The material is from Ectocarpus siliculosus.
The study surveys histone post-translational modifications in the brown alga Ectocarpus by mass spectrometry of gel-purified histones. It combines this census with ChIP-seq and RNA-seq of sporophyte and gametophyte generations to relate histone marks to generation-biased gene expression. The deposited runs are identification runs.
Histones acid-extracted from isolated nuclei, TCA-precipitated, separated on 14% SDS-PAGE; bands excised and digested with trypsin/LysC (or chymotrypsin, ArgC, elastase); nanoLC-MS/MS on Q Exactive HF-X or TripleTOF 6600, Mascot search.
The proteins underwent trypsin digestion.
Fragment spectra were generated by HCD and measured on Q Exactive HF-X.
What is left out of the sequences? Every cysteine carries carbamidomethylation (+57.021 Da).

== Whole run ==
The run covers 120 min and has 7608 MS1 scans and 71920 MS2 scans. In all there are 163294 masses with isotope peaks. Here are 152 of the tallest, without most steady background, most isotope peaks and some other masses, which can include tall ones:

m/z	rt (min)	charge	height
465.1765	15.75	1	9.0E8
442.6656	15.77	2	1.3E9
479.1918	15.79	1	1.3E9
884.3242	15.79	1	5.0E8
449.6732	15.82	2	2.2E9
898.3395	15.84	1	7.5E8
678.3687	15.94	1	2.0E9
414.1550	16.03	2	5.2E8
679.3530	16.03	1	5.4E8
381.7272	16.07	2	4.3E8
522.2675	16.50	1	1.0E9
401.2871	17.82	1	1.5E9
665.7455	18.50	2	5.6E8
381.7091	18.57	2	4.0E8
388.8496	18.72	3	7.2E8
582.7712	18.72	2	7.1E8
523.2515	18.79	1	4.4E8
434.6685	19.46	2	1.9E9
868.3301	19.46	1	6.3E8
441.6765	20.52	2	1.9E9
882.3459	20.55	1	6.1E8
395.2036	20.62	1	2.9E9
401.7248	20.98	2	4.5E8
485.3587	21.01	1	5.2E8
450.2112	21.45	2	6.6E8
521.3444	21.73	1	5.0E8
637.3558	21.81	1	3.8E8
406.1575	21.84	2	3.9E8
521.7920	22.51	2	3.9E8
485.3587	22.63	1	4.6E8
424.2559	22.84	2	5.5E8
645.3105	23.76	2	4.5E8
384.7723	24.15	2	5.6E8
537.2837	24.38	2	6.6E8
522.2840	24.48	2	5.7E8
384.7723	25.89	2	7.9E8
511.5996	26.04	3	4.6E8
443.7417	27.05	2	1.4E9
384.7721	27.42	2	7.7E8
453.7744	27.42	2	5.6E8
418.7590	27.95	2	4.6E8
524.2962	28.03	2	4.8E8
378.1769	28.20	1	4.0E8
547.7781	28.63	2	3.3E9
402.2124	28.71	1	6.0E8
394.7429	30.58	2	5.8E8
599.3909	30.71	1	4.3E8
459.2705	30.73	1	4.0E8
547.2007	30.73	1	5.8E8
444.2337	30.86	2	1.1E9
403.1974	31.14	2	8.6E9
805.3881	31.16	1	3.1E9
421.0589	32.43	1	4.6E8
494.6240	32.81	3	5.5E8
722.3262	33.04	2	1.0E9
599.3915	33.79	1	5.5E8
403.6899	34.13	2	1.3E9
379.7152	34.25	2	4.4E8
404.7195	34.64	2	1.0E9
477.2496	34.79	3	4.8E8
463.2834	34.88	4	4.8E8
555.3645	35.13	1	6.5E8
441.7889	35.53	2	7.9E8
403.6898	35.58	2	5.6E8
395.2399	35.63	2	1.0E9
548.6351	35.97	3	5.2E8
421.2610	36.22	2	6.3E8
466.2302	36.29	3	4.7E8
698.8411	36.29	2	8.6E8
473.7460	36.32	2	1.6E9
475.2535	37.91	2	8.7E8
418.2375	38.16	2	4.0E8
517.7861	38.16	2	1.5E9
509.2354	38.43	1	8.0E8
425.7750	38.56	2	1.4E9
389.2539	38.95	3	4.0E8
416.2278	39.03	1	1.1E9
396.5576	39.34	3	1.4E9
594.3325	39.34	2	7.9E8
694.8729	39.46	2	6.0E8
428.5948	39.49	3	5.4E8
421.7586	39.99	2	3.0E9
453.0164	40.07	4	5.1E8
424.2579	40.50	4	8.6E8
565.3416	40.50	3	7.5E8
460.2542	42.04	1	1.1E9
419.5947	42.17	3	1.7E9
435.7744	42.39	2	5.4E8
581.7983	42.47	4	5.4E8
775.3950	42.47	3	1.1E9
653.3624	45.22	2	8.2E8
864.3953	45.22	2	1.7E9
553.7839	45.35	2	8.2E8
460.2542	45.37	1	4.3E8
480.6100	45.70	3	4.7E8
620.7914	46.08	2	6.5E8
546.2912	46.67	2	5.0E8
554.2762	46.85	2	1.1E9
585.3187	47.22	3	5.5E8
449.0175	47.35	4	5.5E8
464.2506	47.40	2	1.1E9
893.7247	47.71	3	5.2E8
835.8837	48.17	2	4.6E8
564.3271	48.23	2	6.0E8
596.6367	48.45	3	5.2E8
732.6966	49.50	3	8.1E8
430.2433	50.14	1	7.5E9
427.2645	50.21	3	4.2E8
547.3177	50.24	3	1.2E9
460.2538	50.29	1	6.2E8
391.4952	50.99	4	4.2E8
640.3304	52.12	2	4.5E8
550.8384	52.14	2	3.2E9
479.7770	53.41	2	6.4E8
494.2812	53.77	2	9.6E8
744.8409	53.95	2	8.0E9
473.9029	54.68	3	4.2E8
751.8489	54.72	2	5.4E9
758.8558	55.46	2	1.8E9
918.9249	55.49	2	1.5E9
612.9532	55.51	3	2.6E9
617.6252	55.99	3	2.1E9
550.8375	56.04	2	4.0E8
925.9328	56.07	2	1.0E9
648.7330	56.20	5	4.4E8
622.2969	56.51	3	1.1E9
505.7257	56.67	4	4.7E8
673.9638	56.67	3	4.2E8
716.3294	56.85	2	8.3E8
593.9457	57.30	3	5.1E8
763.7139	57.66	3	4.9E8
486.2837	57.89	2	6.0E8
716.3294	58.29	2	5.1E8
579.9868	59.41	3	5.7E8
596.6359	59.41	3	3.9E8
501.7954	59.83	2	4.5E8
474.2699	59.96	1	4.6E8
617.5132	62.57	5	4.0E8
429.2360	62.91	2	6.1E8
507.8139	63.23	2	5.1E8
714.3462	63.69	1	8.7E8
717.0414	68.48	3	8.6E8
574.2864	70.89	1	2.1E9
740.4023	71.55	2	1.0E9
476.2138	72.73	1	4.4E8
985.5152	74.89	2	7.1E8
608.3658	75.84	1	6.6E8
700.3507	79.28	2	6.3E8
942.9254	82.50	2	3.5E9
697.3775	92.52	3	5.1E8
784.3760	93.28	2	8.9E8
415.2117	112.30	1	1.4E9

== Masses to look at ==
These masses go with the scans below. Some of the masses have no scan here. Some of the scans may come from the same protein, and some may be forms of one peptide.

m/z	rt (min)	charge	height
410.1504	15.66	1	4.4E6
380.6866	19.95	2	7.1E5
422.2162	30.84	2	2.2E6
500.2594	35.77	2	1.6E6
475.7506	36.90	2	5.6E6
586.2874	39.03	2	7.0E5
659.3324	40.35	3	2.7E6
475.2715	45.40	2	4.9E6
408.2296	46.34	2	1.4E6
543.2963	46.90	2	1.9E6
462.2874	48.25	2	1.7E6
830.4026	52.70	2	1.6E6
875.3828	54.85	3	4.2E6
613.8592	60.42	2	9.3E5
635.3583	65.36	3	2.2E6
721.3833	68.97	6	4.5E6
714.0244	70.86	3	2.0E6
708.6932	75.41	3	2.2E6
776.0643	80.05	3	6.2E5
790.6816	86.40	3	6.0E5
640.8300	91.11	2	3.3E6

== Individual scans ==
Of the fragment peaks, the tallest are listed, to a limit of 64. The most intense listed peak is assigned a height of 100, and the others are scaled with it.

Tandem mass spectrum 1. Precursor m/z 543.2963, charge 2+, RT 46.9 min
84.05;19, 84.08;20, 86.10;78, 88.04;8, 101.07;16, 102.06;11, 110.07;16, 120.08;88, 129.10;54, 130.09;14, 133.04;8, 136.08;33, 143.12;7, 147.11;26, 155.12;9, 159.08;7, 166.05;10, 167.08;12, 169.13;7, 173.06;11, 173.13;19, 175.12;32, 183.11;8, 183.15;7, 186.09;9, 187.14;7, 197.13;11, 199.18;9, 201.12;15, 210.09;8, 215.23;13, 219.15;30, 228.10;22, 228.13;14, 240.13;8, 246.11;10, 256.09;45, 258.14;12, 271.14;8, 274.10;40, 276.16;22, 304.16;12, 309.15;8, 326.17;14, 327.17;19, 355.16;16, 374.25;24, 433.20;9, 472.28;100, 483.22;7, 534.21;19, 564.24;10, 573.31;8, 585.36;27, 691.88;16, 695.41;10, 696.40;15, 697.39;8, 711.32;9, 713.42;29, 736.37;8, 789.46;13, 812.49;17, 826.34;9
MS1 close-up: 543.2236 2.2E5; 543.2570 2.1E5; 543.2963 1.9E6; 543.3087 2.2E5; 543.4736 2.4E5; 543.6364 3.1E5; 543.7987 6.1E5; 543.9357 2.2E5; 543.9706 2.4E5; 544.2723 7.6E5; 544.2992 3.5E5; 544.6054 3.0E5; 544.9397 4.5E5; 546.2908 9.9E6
Peak annotations: 472.28 [y4], 86.10 [L/I immonium], 129.10 [y1-H2O], 256.09 [b3-H2O], 274.10 [b3], 713.42 [y6], 585.36 [y5], 147.11 [y1], 276.16 [y2], 84.08 [K-NH3 immonium], 173.13 [int TV-CO], 84.05 [E-H2O immonium], 812.49 [y7], 101.07 [Q immonium], 355.16 [b4-H2O], 201.12 [int TV], 696.40 [y6-NH3], 326.17 [int PVE], 228.13 [int VQ], 130.09 [y1-NH3], 258.14 [y2-H2O], 102.06 [E immonium], 197.13 [int PV], 173.06 [b2], 246.11 [a3], 695.41 [y6-H2O], 183.11 [int TV-H2O], 88.04 [a1], 483.22 [b5-H2O], 169.13 [int PV-CO], 159.08 [int GT]
Candidate sequences:
1. DGTVQIPVEK 99%

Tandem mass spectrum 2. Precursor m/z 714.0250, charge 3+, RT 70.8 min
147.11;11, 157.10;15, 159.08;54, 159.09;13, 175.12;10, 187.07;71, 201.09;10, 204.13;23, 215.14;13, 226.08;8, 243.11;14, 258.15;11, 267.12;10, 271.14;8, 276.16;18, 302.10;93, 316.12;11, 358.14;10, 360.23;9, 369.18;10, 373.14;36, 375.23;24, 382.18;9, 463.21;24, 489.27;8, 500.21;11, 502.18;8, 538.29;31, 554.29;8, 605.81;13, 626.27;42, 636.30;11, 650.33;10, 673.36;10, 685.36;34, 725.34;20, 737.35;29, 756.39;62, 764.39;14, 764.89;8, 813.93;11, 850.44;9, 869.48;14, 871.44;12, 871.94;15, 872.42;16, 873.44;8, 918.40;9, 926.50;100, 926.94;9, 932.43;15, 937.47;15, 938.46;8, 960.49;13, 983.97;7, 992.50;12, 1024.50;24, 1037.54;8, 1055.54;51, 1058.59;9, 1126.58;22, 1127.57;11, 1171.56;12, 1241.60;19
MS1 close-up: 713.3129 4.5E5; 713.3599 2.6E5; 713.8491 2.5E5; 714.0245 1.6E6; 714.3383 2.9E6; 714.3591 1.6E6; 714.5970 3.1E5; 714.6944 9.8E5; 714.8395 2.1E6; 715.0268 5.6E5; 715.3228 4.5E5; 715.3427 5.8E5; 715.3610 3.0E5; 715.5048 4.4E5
Peak annotations: 737.35 [y7], 1024.50 [y10], 204.13 [y2], 937.47 [y9], 871.94 [y16(2+)+i], 157.10 [b2], 764.39 [y14(2+)], 960.49 [y18-CH4SO(2+)], 1171.56 [y11], 871.44 [y16(2+)], 992.50 [y18(2+)], 636.30 [y6], 147.11 [y1], 813.93 [y15(2+)], 358.14 [int NQD], 650.33 [y12(2+)], 369.18 [y7(2+)], 360.23 [y4], 382.18 [b4-NH3], 850.44 [y8], 926.94 [y17-NH3(2+)], 489.27 [y5], 271.14 [b3], 983.97 [y18-NH3(2+)]
Candidate sequences:
1. GVNQDVLDKFSSLTM(ox)EGVGK 99%

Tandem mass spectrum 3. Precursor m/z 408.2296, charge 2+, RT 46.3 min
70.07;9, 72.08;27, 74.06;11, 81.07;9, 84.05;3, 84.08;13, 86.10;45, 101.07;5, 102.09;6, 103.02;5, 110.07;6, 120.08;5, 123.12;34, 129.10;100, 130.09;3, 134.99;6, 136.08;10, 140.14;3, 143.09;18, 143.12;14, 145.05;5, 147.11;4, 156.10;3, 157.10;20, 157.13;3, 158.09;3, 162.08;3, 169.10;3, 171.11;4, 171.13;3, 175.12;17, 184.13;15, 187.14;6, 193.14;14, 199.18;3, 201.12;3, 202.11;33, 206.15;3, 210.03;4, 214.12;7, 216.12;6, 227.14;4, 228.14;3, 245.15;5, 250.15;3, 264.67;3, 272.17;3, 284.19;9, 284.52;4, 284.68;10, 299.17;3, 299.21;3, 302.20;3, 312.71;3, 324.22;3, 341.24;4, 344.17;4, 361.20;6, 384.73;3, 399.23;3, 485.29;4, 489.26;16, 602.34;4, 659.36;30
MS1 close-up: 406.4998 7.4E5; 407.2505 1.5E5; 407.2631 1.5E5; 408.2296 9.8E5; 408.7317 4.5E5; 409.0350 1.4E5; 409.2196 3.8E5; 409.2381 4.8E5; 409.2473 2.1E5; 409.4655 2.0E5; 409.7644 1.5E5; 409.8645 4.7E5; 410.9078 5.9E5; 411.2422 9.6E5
Peak annotations: 129.10 [a2], 86.10 [L/I immonium], 659.36 [y5], 72.08 [V immonium], 157.10 [b2], 175.12 [y1], 489.26 [y3], 143.12 [int GL-CO], 214.12 [b3], 361.20 [y2], 101.07 [Q immonium], 171.11 [int GL], 344.17 [y2-NH3], 602.34 [y4], 84.05 [Q-NH3 immonium], 399.23 [p-H2O(2+)], 158.09 [y1-NH3], 299.17 [int GLQ]
Candidate sequences:
1. GVGLQWR 75%

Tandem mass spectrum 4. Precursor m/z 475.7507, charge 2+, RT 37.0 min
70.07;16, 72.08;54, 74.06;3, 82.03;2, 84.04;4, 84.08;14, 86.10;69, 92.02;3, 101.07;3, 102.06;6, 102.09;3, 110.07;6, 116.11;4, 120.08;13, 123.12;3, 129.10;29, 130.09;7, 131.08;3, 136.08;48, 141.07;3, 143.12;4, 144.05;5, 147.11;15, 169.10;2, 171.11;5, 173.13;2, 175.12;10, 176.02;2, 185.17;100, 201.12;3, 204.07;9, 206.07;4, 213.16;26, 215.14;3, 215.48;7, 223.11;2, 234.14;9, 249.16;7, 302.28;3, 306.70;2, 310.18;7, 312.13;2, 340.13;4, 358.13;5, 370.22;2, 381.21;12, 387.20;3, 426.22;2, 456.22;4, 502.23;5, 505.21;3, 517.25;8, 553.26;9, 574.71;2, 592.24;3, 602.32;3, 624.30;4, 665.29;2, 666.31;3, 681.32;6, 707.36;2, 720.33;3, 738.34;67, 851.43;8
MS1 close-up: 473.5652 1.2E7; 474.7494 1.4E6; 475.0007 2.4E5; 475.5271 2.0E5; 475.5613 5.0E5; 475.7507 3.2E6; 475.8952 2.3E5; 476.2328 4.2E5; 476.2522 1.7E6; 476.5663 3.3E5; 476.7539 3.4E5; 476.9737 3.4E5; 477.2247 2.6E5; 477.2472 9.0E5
Peak annotations: 185.17 [a2], 86.10 [L/I immonium], 738.34 [y8], 72.08 [V immonium], 129.10 [y1-H2O], 213.16 [b2], 147.11 [y1], 84.08 [K-NH3 immonium], 120.08 [F immonium], 381.21 [y3], 234.14 [y2], 553.26 [y5], 851.43 [y9], 130.09 [y1-NH3], 681.32 [y7], 171.11 [int LG], 624.30 [y6], 143.12 [int LG-CO], 720.33 [y8-H2O], 426.22 [y9(2+)]
Candidate sequences:
1. VLGGAGDFSK 99%

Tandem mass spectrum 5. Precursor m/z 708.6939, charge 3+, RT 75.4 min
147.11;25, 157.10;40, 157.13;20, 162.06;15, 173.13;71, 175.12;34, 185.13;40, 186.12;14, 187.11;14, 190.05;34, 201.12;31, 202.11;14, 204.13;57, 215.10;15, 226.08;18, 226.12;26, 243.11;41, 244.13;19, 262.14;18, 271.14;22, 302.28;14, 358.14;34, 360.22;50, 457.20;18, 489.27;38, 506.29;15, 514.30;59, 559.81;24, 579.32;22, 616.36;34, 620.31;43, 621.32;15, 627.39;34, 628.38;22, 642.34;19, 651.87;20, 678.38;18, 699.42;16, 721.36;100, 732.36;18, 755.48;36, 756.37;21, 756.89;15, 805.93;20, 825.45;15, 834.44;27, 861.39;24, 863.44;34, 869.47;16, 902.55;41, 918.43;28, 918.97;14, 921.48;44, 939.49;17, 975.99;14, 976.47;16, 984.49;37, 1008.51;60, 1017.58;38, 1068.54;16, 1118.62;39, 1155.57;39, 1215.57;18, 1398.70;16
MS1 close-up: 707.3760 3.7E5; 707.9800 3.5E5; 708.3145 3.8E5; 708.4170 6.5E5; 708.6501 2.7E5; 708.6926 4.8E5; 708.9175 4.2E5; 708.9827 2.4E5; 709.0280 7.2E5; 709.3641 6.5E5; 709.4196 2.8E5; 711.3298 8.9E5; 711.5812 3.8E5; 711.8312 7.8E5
Against scan 2, the neutral mass is about 15.99 Da lighter. Recurring here: scan 2's b2, b3, y1, y2, y4 and y5. Shifted by that mass: that scan's y6 to 620.31, y7 to 721.36, y8 to 834.44, y9 to 921.48, y10 to 1008.51.
Peak annotations: 721.36 [y7], 1008.51 [y10], 204.13 [y2], 360.22 [y4], 921.48 [y9], 620.31 [y6], 157.10 [b2], 1155.57 [y11], 489.27 [y5], 984.49 [y18(2+)], 863.44 [y16(2+)], 358.14 [int NQD], 834.44 [y8], 147.11 [y1], 271.14 [b3], 805.93 [y15(2+)], 642.34 [y12(2+)], 457.20 [int VNQD], 1398.70 [y13], 187.11 [y2-NH3], 186.12 [y2-H2O], 975.99 [y18-NH3(2+)]
Candidate sequences:
1. GVNQDVLDKFSSLTMEGVGK 99%

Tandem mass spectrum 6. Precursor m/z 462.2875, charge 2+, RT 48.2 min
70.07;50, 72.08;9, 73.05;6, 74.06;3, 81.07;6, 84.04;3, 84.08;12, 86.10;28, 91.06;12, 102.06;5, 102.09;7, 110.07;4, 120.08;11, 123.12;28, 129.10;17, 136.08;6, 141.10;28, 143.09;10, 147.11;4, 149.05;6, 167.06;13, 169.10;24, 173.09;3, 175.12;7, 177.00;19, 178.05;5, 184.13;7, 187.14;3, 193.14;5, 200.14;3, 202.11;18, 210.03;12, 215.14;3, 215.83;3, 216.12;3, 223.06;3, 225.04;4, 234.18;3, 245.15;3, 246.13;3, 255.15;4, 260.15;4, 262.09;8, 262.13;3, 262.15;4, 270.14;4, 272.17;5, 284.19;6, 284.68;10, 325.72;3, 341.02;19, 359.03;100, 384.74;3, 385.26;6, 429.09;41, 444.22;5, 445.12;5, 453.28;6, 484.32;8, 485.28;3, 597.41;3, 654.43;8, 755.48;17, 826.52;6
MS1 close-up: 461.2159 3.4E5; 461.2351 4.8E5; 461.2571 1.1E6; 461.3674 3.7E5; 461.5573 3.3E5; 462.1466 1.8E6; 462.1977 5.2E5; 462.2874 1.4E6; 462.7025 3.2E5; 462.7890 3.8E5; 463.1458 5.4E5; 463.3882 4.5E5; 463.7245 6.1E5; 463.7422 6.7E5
Peak annotations: 70.07 [P immonium], 141.10 [a2], 86.10 [L/I immonium], 169.10 [b2], 755.48 [y7], 72.08 [V immonium], 654.43 [y6], 484.32 [y4], 175.12 [y1], 453.28 [p-H2O(2+)], 826.52 [y8], 385.26 [y3], 272.17 [y2], 255.15 [y2-NH3], 270.14 [b3], 597.41 [y5], 74.06 [T immonium]
Candidate sequences:
1. PATGLVLPR 99%

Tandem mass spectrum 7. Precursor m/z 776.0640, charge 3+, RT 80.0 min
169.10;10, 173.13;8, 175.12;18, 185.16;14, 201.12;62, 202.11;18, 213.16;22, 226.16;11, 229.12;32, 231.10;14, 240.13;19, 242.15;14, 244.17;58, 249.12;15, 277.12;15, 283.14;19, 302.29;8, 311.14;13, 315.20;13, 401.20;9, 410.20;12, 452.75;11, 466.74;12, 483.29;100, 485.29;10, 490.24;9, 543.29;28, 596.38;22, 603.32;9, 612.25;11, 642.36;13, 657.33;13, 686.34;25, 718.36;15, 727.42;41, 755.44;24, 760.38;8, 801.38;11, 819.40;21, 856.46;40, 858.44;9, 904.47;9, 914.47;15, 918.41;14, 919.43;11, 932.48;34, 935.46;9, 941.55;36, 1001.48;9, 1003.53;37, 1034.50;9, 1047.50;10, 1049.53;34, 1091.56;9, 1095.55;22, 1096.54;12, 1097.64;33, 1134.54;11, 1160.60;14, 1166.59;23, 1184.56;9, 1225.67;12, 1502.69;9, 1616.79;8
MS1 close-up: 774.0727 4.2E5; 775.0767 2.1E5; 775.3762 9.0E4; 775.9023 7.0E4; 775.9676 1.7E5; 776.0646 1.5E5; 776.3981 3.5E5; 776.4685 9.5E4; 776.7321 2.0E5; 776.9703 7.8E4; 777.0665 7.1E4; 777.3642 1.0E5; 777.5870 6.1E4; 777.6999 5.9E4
Peak annotations: 483.29 [y5], 201.12 [a2], 244.17 [y2], 727.42 [y7], 856.46 [y8], 1003.53 [y9], 1049.53 [y19(2+)], 229.12 [b2], 1166.59 [y10], 596.38 [y6], 240.13 [int PAA], 283.14 [int YF-CO], 277.12 [int FE], 718.36 [b7], 249.12 [int FE-CO], 242.15 [y5(2+)], 1160.60 [b11], 311.14 [int YF], 315.20 [y3], 226.16 [y2-H2O], 169.10 [int PA], 603.32 [int PGPTHL], 490.24 [int PGPTH]
Candidate sequences:
1. VEPGPTHLDTIYFEMIPAAPK 85%
2. VEPGPTHLTDIYFEMIPAAPK 15%
The peaks leave doubt about the order of one residue pair.
Further peaks fit a co-eluting peptide: VLLQGVSVLVGPVDR/2 at m/z 775.97, with 175.12 [y1], 213.16 [b2], 543.29 [y5], 642.36 [y6], 755.44 [y7], 941.55 [y9], 1097.64 [y11]

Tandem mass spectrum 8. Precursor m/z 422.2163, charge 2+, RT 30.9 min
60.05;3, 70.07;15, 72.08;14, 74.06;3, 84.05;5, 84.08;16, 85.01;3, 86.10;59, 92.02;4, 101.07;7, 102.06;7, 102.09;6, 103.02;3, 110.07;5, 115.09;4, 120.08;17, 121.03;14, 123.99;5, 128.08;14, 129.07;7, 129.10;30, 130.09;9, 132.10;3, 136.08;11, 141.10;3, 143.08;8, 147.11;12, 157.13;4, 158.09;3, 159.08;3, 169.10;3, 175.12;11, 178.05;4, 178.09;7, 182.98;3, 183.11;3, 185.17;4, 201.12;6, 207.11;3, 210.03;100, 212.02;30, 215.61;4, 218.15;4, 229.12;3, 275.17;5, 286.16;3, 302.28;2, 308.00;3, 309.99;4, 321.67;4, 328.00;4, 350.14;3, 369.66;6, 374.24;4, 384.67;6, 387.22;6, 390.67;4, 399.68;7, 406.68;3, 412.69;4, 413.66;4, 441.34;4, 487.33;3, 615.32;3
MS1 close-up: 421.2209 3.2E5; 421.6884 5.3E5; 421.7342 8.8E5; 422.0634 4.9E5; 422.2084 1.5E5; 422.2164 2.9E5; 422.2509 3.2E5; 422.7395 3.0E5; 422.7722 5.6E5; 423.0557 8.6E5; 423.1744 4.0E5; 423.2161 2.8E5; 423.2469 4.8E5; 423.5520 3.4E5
Peak annotations: nothing assigned
Candidate sequences: unassigned

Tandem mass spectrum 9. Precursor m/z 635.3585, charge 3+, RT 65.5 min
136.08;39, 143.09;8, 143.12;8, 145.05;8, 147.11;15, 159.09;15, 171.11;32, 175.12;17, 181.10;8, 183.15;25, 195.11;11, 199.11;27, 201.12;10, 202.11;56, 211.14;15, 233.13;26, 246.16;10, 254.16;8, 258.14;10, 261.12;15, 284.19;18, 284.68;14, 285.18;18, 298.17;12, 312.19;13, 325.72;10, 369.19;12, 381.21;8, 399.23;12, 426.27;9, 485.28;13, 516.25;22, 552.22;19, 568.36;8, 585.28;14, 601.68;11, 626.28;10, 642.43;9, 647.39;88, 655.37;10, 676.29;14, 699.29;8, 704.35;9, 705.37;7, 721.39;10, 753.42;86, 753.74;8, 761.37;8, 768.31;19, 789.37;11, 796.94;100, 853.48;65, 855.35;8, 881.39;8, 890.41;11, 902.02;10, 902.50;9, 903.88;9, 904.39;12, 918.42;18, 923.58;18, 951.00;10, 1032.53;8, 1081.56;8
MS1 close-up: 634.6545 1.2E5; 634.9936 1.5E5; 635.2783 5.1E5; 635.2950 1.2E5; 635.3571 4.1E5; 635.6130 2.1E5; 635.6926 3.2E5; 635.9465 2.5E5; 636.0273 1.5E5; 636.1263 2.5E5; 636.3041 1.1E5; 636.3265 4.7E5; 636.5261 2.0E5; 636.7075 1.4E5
Peak annotations: 796.94 [y15(2+)], 647.39 [y12(2+)], 753.42 [y14(2+)], 853.48 [y16(2+)], 171.11 [a2], 199.11 [b2], 183.15 [int PL-CO], 923.58 [y9], 175.12 [y1], 211.14 [int PL], 312.19 [b3], 369.19 [int RDP], 399.23 [b4], 298.17 [int PLS], 601.68 [y17(3+)], 201.12 [int LS], 381.21 [b4-H2O], 181.10 [b2-H2O], 254.16 [y2-H2O]
Candidate sequences:
1. TPLSPDVRDPATGLVLPR 90%

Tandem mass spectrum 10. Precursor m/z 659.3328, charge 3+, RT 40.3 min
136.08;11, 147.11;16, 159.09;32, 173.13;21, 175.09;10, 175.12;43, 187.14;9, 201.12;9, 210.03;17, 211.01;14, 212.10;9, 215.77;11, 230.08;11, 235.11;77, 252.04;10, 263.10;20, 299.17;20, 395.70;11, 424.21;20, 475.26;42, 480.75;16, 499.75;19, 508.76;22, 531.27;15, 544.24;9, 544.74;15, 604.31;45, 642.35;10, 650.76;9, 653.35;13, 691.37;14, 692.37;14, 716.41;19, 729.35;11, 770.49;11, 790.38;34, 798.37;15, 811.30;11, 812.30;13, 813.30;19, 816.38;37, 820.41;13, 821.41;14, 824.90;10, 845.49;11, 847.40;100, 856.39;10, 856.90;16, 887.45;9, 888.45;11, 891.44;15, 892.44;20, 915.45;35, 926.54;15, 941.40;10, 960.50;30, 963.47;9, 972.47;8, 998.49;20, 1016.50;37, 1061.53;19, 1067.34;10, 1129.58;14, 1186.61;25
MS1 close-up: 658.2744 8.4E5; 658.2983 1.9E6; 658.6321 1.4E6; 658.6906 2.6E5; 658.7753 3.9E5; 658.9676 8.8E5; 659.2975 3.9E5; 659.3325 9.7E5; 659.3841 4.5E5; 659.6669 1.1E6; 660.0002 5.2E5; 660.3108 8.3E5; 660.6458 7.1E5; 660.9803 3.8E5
Peak annotations: 847.40 [y7], 604.31 [y5], 175.12 [y1], 475.26 [y4], 1016.50 [b9], 816.38 [b7], 915.45 [b8], 790.38 [y6], 159.09 [W immonium], 960.50 [y8], 1186.61 [b11], 508.76 [b9(2+)], 173.13 [a2], 424.21 [y7(2+)], 998.49 [b9-H2O], 892.44 [b16-H2O(2+)], 499.75 [b9-H2O(2+)], 1061.53 [y9], 480.75 [y8(2+)], 531.27 [y9(2+)], 798.37 [b7-H2O], 1129.58 [b10], 729.35 [b6], 395.70 [y6(2+)], 201.12 [b2]
Candidate sequences:
1. SINREESVTLGWEGKDR 99%

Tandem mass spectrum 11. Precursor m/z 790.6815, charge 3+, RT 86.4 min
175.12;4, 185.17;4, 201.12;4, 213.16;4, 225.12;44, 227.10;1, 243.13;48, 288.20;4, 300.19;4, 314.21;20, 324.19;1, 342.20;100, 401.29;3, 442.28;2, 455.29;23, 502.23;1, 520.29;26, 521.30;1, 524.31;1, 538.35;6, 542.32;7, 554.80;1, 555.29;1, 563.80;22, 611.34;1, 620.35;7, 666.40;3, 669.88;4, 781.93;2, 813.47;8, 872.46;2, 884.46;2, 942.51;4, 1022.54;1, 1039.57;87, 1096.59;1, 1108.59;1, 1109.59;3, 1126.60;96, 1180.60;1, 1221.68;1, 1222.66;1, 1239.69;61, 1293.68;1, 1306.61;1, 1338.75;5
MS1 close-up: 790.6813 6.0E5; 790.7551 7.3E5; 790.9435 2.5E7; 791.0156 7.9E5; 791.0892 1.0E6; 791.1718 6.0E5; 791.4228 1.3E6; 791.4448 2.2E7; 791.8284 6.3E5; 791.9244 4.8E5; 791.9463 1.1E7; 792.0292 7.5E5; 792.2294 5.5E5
Peak annotations: 175.12 [y1], 1306.61 [y10]
Candidate sequences:
1. FSWNDDADLPDWFVDDEKR 40%

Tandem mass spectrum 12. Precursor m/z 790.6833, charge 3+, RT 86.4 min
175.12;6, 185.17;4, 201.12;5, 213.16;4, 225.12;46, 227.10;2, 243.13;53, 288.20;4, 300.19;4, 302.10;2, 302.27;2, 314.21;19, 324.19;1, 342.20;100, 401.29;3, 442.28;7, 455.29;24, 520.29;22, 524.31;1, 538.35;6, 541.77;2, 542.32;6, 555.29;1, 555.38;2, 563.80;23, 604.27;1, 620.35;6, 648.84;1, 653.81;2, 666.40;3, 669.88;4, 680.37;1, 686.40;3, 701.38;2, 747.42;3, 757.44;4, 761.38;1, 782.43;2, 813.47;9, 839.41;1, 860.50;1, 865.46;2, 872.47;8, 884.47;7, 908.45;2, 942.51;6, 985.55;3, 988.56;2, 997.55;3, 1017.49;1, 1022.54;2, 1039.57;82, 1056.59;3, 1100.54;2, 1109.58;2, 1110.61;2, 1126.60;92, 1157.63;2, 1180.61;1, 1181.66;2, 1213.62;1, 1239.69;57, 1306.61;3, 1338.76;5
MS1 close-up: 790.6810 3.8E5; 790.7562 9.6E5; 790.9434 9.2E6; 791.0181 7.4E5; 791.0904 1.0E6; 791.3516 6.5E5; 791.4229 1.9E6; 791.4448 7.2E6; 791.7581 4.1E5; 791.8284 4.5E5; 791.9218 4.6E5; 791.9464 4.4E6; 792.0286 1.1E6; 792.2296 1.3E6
Peak annotations: 175.12 [y1], 1306.61 [y10], 653.81 [y10(2+)], 908.45 [y7], 761.38 [y6]
Candidate sequences:
1. FSWNDDADLPDWFVDDEKR 55%

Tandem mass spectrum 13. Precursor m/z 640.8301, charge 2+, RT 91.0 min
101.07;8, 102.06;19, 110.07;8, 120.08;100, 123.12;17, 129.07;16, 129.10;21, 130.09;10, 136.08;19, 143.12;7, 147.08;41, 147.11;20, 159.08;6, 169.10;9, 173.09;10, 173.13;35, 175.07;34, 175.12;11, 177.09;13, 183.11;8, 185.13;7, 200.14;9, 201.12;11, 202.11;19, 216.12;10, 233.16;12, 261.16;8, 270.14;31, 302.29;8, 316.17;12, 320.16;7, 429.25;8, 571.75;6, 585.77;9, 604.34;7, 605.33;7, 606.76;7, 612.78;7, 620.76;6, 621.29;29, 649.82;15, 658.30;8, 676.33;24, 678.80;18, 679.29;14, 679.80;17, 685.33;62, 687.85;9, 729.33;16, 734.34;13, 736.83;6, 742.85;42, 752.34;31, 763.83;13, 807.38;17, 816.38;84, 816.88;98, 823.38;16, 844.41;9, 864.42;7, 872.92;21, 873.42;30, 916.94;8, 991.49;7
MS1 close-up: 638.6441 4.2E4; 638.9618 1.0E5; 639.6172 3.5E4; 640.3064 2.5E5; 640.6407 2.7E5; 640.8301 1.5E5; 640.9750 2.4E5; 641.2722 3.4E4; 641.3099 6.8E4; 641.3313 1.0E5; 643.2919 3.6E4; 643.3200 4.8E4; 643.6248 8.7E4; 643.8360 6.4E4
Peak annotations: 120.08 [F immonium], 676.33 [b7], 102.06 [E immonium], 177.09 [y2], 173.09 [b2], 844.41 [b9], 991.49 [b10], 605.33 [y6], 320.16 [b3], 159.08 [y2-H2O]
Candidate sequences:
1. TAFAEGVPAFLAS 99%

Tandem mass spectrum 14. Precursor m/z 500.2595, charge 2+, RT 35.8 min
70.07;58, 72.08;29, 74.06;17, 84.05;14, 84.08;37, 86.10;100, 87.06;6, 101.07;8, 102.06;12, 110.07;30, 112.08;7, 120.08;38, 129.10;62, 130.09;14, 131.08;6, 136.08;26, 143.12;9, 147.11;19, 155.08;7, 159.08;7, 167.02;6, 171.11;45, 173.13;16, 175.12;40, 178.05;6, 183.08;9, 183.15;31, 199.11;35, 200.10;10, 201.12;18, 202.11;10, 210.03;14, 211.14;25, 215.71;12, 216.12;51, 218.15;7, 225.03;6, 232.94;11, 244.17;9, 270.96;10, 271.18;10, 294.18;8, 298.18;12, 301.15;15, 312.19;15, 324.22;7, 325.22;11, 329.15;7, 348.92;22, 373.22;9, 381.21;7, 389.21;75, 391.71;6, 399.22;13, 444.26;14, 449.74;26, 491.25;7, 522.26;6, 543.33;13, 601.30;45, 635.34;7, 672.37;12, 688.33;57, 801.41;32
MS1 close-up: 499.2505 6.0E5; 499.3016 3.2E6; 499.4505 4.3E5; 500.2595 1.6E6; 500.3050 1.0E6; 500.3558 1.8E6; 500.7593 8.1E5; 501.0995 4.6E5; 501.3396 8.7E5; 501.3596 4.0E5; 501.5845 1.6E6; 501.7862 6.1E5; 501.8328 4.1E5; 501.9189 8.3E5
Against scan 9, the neutral mass is about 904.55 Da lighter. Recurring here: that scan's b2, b3 and b4. Moved by the same mass, divided by the ion's charge: scan 9's y14(2+) to 301.15 (y5(2+) here).
Peak annotations: 86.10 [L/I immonium], 389.21 [y3], 70.07 [P immonium], 688.33 [y6], 171.11 [a2], 601.30 [y5], 199.11 [b2], 801.41 [y7], 183.15 [int PL-CO], 72.08 [V immonium], 449.74 [y8(2+)], 211.14 [int PL], 201.12 [int LS], 74.06 [a1], 173.13 [int LS-CO], 301.15 [y5(2+)], 312.19 [b3], 399.22 [b4], 298.18 [int PLS], 294.18 [b3-H2O], 491.25 [p-H2O(2+)], 381.21 [b4-H2O]
Candidate sequences:
1. TPLSPDVRD 99%

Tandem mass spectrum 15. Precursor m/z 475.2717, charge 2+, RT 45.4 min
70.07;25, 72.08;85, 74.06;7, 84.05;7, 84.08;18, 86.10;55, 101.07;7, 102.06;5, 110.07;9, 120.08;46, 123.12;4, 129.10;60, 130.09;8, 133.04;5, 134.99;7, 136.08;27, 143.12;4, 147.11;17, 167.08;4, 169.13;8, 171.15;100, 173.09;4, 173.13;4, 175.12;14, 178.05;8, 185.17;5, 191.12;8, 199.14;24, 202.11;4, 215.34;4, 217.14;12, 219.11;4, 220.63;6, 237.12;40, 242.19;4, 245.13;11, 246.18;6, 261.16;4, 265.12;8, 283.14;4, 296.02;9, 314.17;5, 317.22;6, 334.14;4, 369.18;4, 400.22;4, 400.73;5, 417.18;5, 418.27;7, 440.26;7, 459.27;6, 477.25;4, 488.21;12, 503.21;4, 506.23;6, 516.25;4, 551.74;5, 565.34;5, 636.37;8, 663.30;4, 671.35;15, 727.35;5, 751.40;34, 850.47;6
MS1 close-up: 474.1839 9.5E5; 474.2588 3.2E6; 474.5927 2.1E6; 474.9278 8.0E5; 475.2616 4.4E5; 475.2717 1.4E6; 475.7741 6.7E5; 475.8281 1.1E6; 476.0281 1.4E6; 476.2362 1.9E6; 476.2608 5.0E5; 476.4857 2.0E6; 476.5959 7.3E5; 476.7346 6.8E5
Peak annotations: 171.15 [a2], 72.08 [V immonium], 129.10 [y1-H2O], 120.08 [F immonium], 751.40 [y7], 199.14 [b2], 84.08 [K-NH3 immonium], 147.11 [y1], 191.12 [int AF-CO], 130.09 [y1-NH3], 636.37 [y6], 418.27 [y4], 74.06 [T immonium], 246.18 [y2], 850.47 [y8], 317.22 [y3], 565.34 [y5], 314.17 [b3], 173.09 [int TA], 219.11 [int AF], 334.14 [int DAF]
Candidate sequences:
1. VVDAFTAVK 99%

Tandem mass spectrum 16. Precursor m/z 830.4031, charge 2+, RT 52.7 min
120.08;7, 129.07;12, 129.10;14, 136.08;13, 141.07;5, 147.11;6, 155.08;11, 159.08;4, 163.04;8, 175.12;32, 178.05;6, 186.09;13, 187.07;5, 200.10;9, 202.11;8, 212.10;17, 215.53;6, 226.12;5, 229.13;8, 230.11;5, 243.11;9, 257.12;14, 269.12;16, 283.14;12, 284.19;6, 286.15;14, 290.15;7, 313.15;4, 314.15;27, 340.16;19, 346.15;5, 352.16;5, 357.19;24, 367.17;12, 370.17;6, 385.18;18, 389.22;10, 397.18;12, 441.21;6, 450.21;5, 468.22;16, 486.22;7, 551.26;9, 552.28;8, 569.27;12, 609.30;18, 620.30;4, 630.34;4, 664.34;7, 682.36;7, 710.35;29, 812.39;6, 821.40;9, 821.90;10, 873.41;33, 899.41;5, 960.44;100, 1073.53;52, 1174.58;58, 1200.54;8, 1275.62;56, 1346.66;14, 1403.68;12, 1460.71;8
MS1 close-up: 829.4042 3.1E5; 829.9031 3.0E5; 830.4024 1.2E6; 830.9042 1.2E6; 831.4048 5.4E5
Peak annotations: 960.44 [y8], 1174.58 [y10], 1275.62 [y11], 1073.53 [y9], 873.41 [y7], 175.12 [y1], 710.35 [y6], 314.15 [b5], 357.19 [a6], 385.18 [b6], 609.30 [y5], 212.10 [int GAT-H2O], 468.22 [b7-H2O], 286.15 [a5], 1346.66 [y12], 257.12 [b4], 186.09 [int GAG], 136.08 [Y immonium], 569.27 [b8-H2O], 367.17 [b6-H2O], 1403.68 [y13], 129.07 [b2], 821.90 [p-H2O(2+)+i], 389.22 [y3], 200.10 [b3], 243.11 [int GAGG], 821.40 [p-H2O(2+)], 229.13 [a4], 1460.71 [y14], 552.28 [y4], 290.15 [y2], 682.36 [b9-H2O], 141.07 [int TG-H2O], 230.11 [int GAT], 159.08 [int TG]
Candidate sequences:
1. AGAGGATTLSYTGYVDR 99%

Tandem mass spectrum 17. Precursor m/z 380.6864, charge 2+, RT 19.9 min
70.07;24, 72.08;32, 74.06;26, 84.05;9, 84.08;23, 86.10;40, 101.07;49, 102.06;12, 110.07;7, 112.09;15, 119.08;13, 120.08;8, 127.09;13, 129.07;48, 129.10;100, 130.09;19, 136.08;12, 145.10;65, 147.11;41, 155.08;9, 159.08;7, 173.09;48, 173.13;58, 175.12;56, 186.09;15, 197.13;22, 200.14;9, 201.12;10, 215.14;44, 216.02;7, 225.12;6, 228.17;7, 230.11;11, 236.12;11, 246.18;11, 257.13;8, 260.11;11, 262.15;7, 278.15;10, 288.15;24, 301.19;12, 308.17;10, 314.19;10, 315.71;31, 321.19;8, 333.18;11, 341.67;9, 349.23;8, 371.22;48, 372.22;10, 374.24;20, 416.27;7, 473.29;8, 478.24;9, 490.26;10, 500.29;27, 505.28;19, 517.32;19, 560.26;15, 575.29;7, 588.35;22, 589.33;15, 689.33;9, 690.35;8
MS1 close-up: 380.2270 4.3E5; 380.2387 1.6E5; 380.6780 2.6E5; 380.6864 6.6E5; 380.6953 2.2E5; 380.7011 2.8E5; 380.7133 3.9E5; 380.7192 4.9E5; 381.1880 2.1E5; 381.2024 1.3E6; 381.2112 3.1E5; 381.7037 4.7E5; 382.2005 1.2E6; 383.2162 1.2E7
Peak annotations: 129.10 [y1-H2O], 101.07 [a2], 129.07 [b2], 147.11 [y1], 70.07 [P immonium], 288.15 [y5(2+)], 84.08 [K-NH3 immonium], 130.09 [y1-NH3], 186.09 [b3], 102.06 [E immonium], 278.15 [y2], 478.24 [y4], 689.33 [y7], 84.05 [E-H2O immonium], 575.29 [y5]
Candidate sequences:
1. AGGPAEMK 85%

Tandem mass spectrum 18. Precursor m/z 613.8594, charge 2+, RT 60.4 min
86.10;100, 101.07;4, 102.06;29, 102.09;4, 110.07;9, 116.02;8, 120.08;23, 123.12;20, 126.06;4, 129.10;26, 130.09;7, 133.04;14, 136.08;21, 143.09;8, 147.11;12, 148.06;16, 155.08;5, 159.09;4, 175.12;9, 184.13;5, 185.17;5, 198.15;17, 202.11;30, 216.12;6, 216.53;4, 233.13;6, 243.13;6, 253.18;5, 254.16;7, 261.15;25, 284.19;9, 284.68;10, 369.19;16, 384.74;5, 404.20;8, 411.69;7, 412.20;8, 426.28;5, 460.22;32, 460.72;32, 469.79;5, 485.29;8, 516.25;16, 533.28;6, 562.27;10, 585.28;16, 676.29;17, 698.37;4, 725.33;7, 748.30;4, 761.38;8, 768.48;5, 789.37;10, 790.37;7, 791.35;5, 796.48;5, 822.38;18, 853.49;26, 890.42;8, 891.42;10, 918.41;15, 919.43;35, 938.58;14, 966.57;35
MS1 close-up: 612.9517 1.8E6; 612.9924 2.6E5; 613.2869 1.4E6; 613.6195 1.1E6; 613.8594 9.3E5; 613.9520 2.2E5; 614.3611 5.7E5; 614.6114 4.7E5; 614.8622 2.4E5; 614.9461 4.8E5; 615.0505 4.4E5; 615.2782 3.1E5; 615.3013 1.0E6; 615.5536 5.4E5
Peak annotations: 86.10 [L/I immonium], 966.57 [b10], 102.06 [E immonium], 853.49 [b9], 261.15 [y2], 148.06 [y1], 938.58 [a10], 243.13 [y2-H2O], 185.17 [a2], 796.48 [b8]
Candidate sequences:
1. LVARGEGIGLLE 90%

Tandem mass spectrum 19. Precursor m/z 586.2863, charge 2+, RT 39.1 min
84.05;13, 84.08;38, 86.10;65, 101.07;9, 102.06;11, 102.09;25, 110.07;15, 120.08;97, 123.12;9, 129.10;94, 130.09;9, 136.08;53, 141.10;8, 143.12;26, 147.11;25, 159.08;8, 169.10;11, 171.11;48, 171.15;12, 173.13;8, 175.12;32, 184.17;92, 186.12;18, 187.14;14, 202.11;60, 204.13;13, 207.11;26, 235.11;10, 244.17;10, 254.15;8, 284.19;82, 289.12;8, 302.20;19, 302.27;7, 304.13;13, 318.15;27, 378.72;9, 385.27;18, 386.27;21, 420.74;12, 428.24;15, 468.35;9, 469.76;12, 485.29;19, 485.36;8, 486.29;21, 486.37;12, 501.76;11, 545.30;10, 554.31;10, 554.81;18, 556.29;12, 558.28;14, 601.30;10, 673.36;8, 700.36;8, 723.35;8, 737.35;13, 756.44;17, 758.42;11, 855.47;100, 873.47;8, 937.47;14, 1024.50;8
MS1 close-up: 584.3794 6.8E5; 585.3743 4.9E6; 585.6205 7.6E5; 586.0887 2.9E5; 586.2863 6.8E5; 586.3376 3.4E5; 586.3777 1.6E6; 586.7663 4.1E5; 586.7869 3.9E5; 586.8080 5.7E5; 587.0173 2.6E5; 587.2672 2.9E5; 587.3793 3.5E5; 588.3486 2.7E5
Relative to scan 2, the neutral mass is about 968.50 Da lighter. The peaks in common include that scan's y1, y2, y7, y9 and y10.
Peak annotations: 120.08 [F immonium], 129.10 [y1-H2O], 86.10 [L/I immonium], 84.08 [K-NH3 immonium], 207.11 [a2], 147.11 [y1], 186.12 [y2-H2O], 937.47 [y9], 737.35 [y7], 304.13 [b3-H2O], 204.13 [y2], 84.05 [E-H2O immonium], 102.06 [E immonium], 235.11 [b2], 130.09 [y1-NH3], 873.47 [y9-CH4SO], 673.36 [y7-CH4SO], 1024.50 [y10]
Candidate sequences:
1. FSSLTM(ox)EGVGK 99%
Further peaks fit a co-eluting peptide: GIM(ox)PGGVSSPVR/2 at m/z 586.81, with 171.11 [b2], 175.12 [y1], 318.15 [b3], 545.30 [y5], 758.42 [y8], 855.47 [y9]

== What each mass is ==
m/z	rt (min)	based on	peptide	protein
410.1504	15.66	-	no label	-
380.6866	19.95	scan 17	AGGPAEMK	Uncharacterized protein (D8LTC2)
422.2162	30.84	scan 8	no label	-
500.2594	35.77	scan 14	TPLSPDVRD	CHI
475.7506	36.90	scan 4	VLGGAGDFSK	CHI
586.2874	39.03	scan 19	FSSLTM(ox)EGVGK	CHI
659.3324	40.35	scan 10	SINREESVTLGWEGKDR	CHI
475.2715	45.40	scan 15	VVDAFTAVK	CHI
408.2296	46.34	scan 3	GVGLQWR (uncertain)	Uncharacterized protein (D7FNI2), if the peptide is right
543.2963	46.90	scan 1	DGTVQIPVEK	Uncharacterized protein (D7FNI2)
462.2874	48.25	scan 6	PATGLVLPR	CHI
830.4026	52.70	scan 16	AGAGGATTLSYTGYVDR	Uncharacterized protein (D7FNI2)
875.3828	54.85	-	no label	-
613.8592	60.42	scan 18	LVARGEGIGLLE	Uncharacterized protein (D7FNI2)
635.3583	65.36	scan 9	TPLSPDVRDPATGLVLPR	CHI
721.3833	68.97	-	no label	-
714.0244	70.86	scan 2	GVNQDVLDKFSSLTM(ox)EGVGK	CHI
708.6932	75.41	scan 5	GVNQDVLDKFSSLTMEGVGK	CHI
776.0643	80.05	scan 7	VEPGPTHLDTIYFEMIPAAPK	Uncharacterized protein (D7FNI2)
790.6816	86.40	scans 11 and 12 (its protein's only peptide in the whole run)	FSWNDDADLPDWFVDDEKR (uncertain)	Putative rRNA methyltransferase (D7FSF8), if the peptide is right (rests on one peptide)
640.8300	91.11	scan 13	TAFAEGVPAFLAS	CHI

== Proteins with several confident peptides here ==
- Scans 1, 7, 16 and 18: 4 peptides of Uncharacterized protein (Esi_0018_0061, D7FNI2). These scans cover residues 366-375, 383-403, 410-426 and 463-474 of its 474 residues. Scan 3 may belong here too.
- Scans 2, 4, 5, 6, 9, 10, 13, 14, 15 and 19: 9 peptides of Similar to Chalcone Isomerase (CHI, D7G2G9). These scans cover residues 27-44, 110-119, 134-179 and 217-229 of its 229 residues.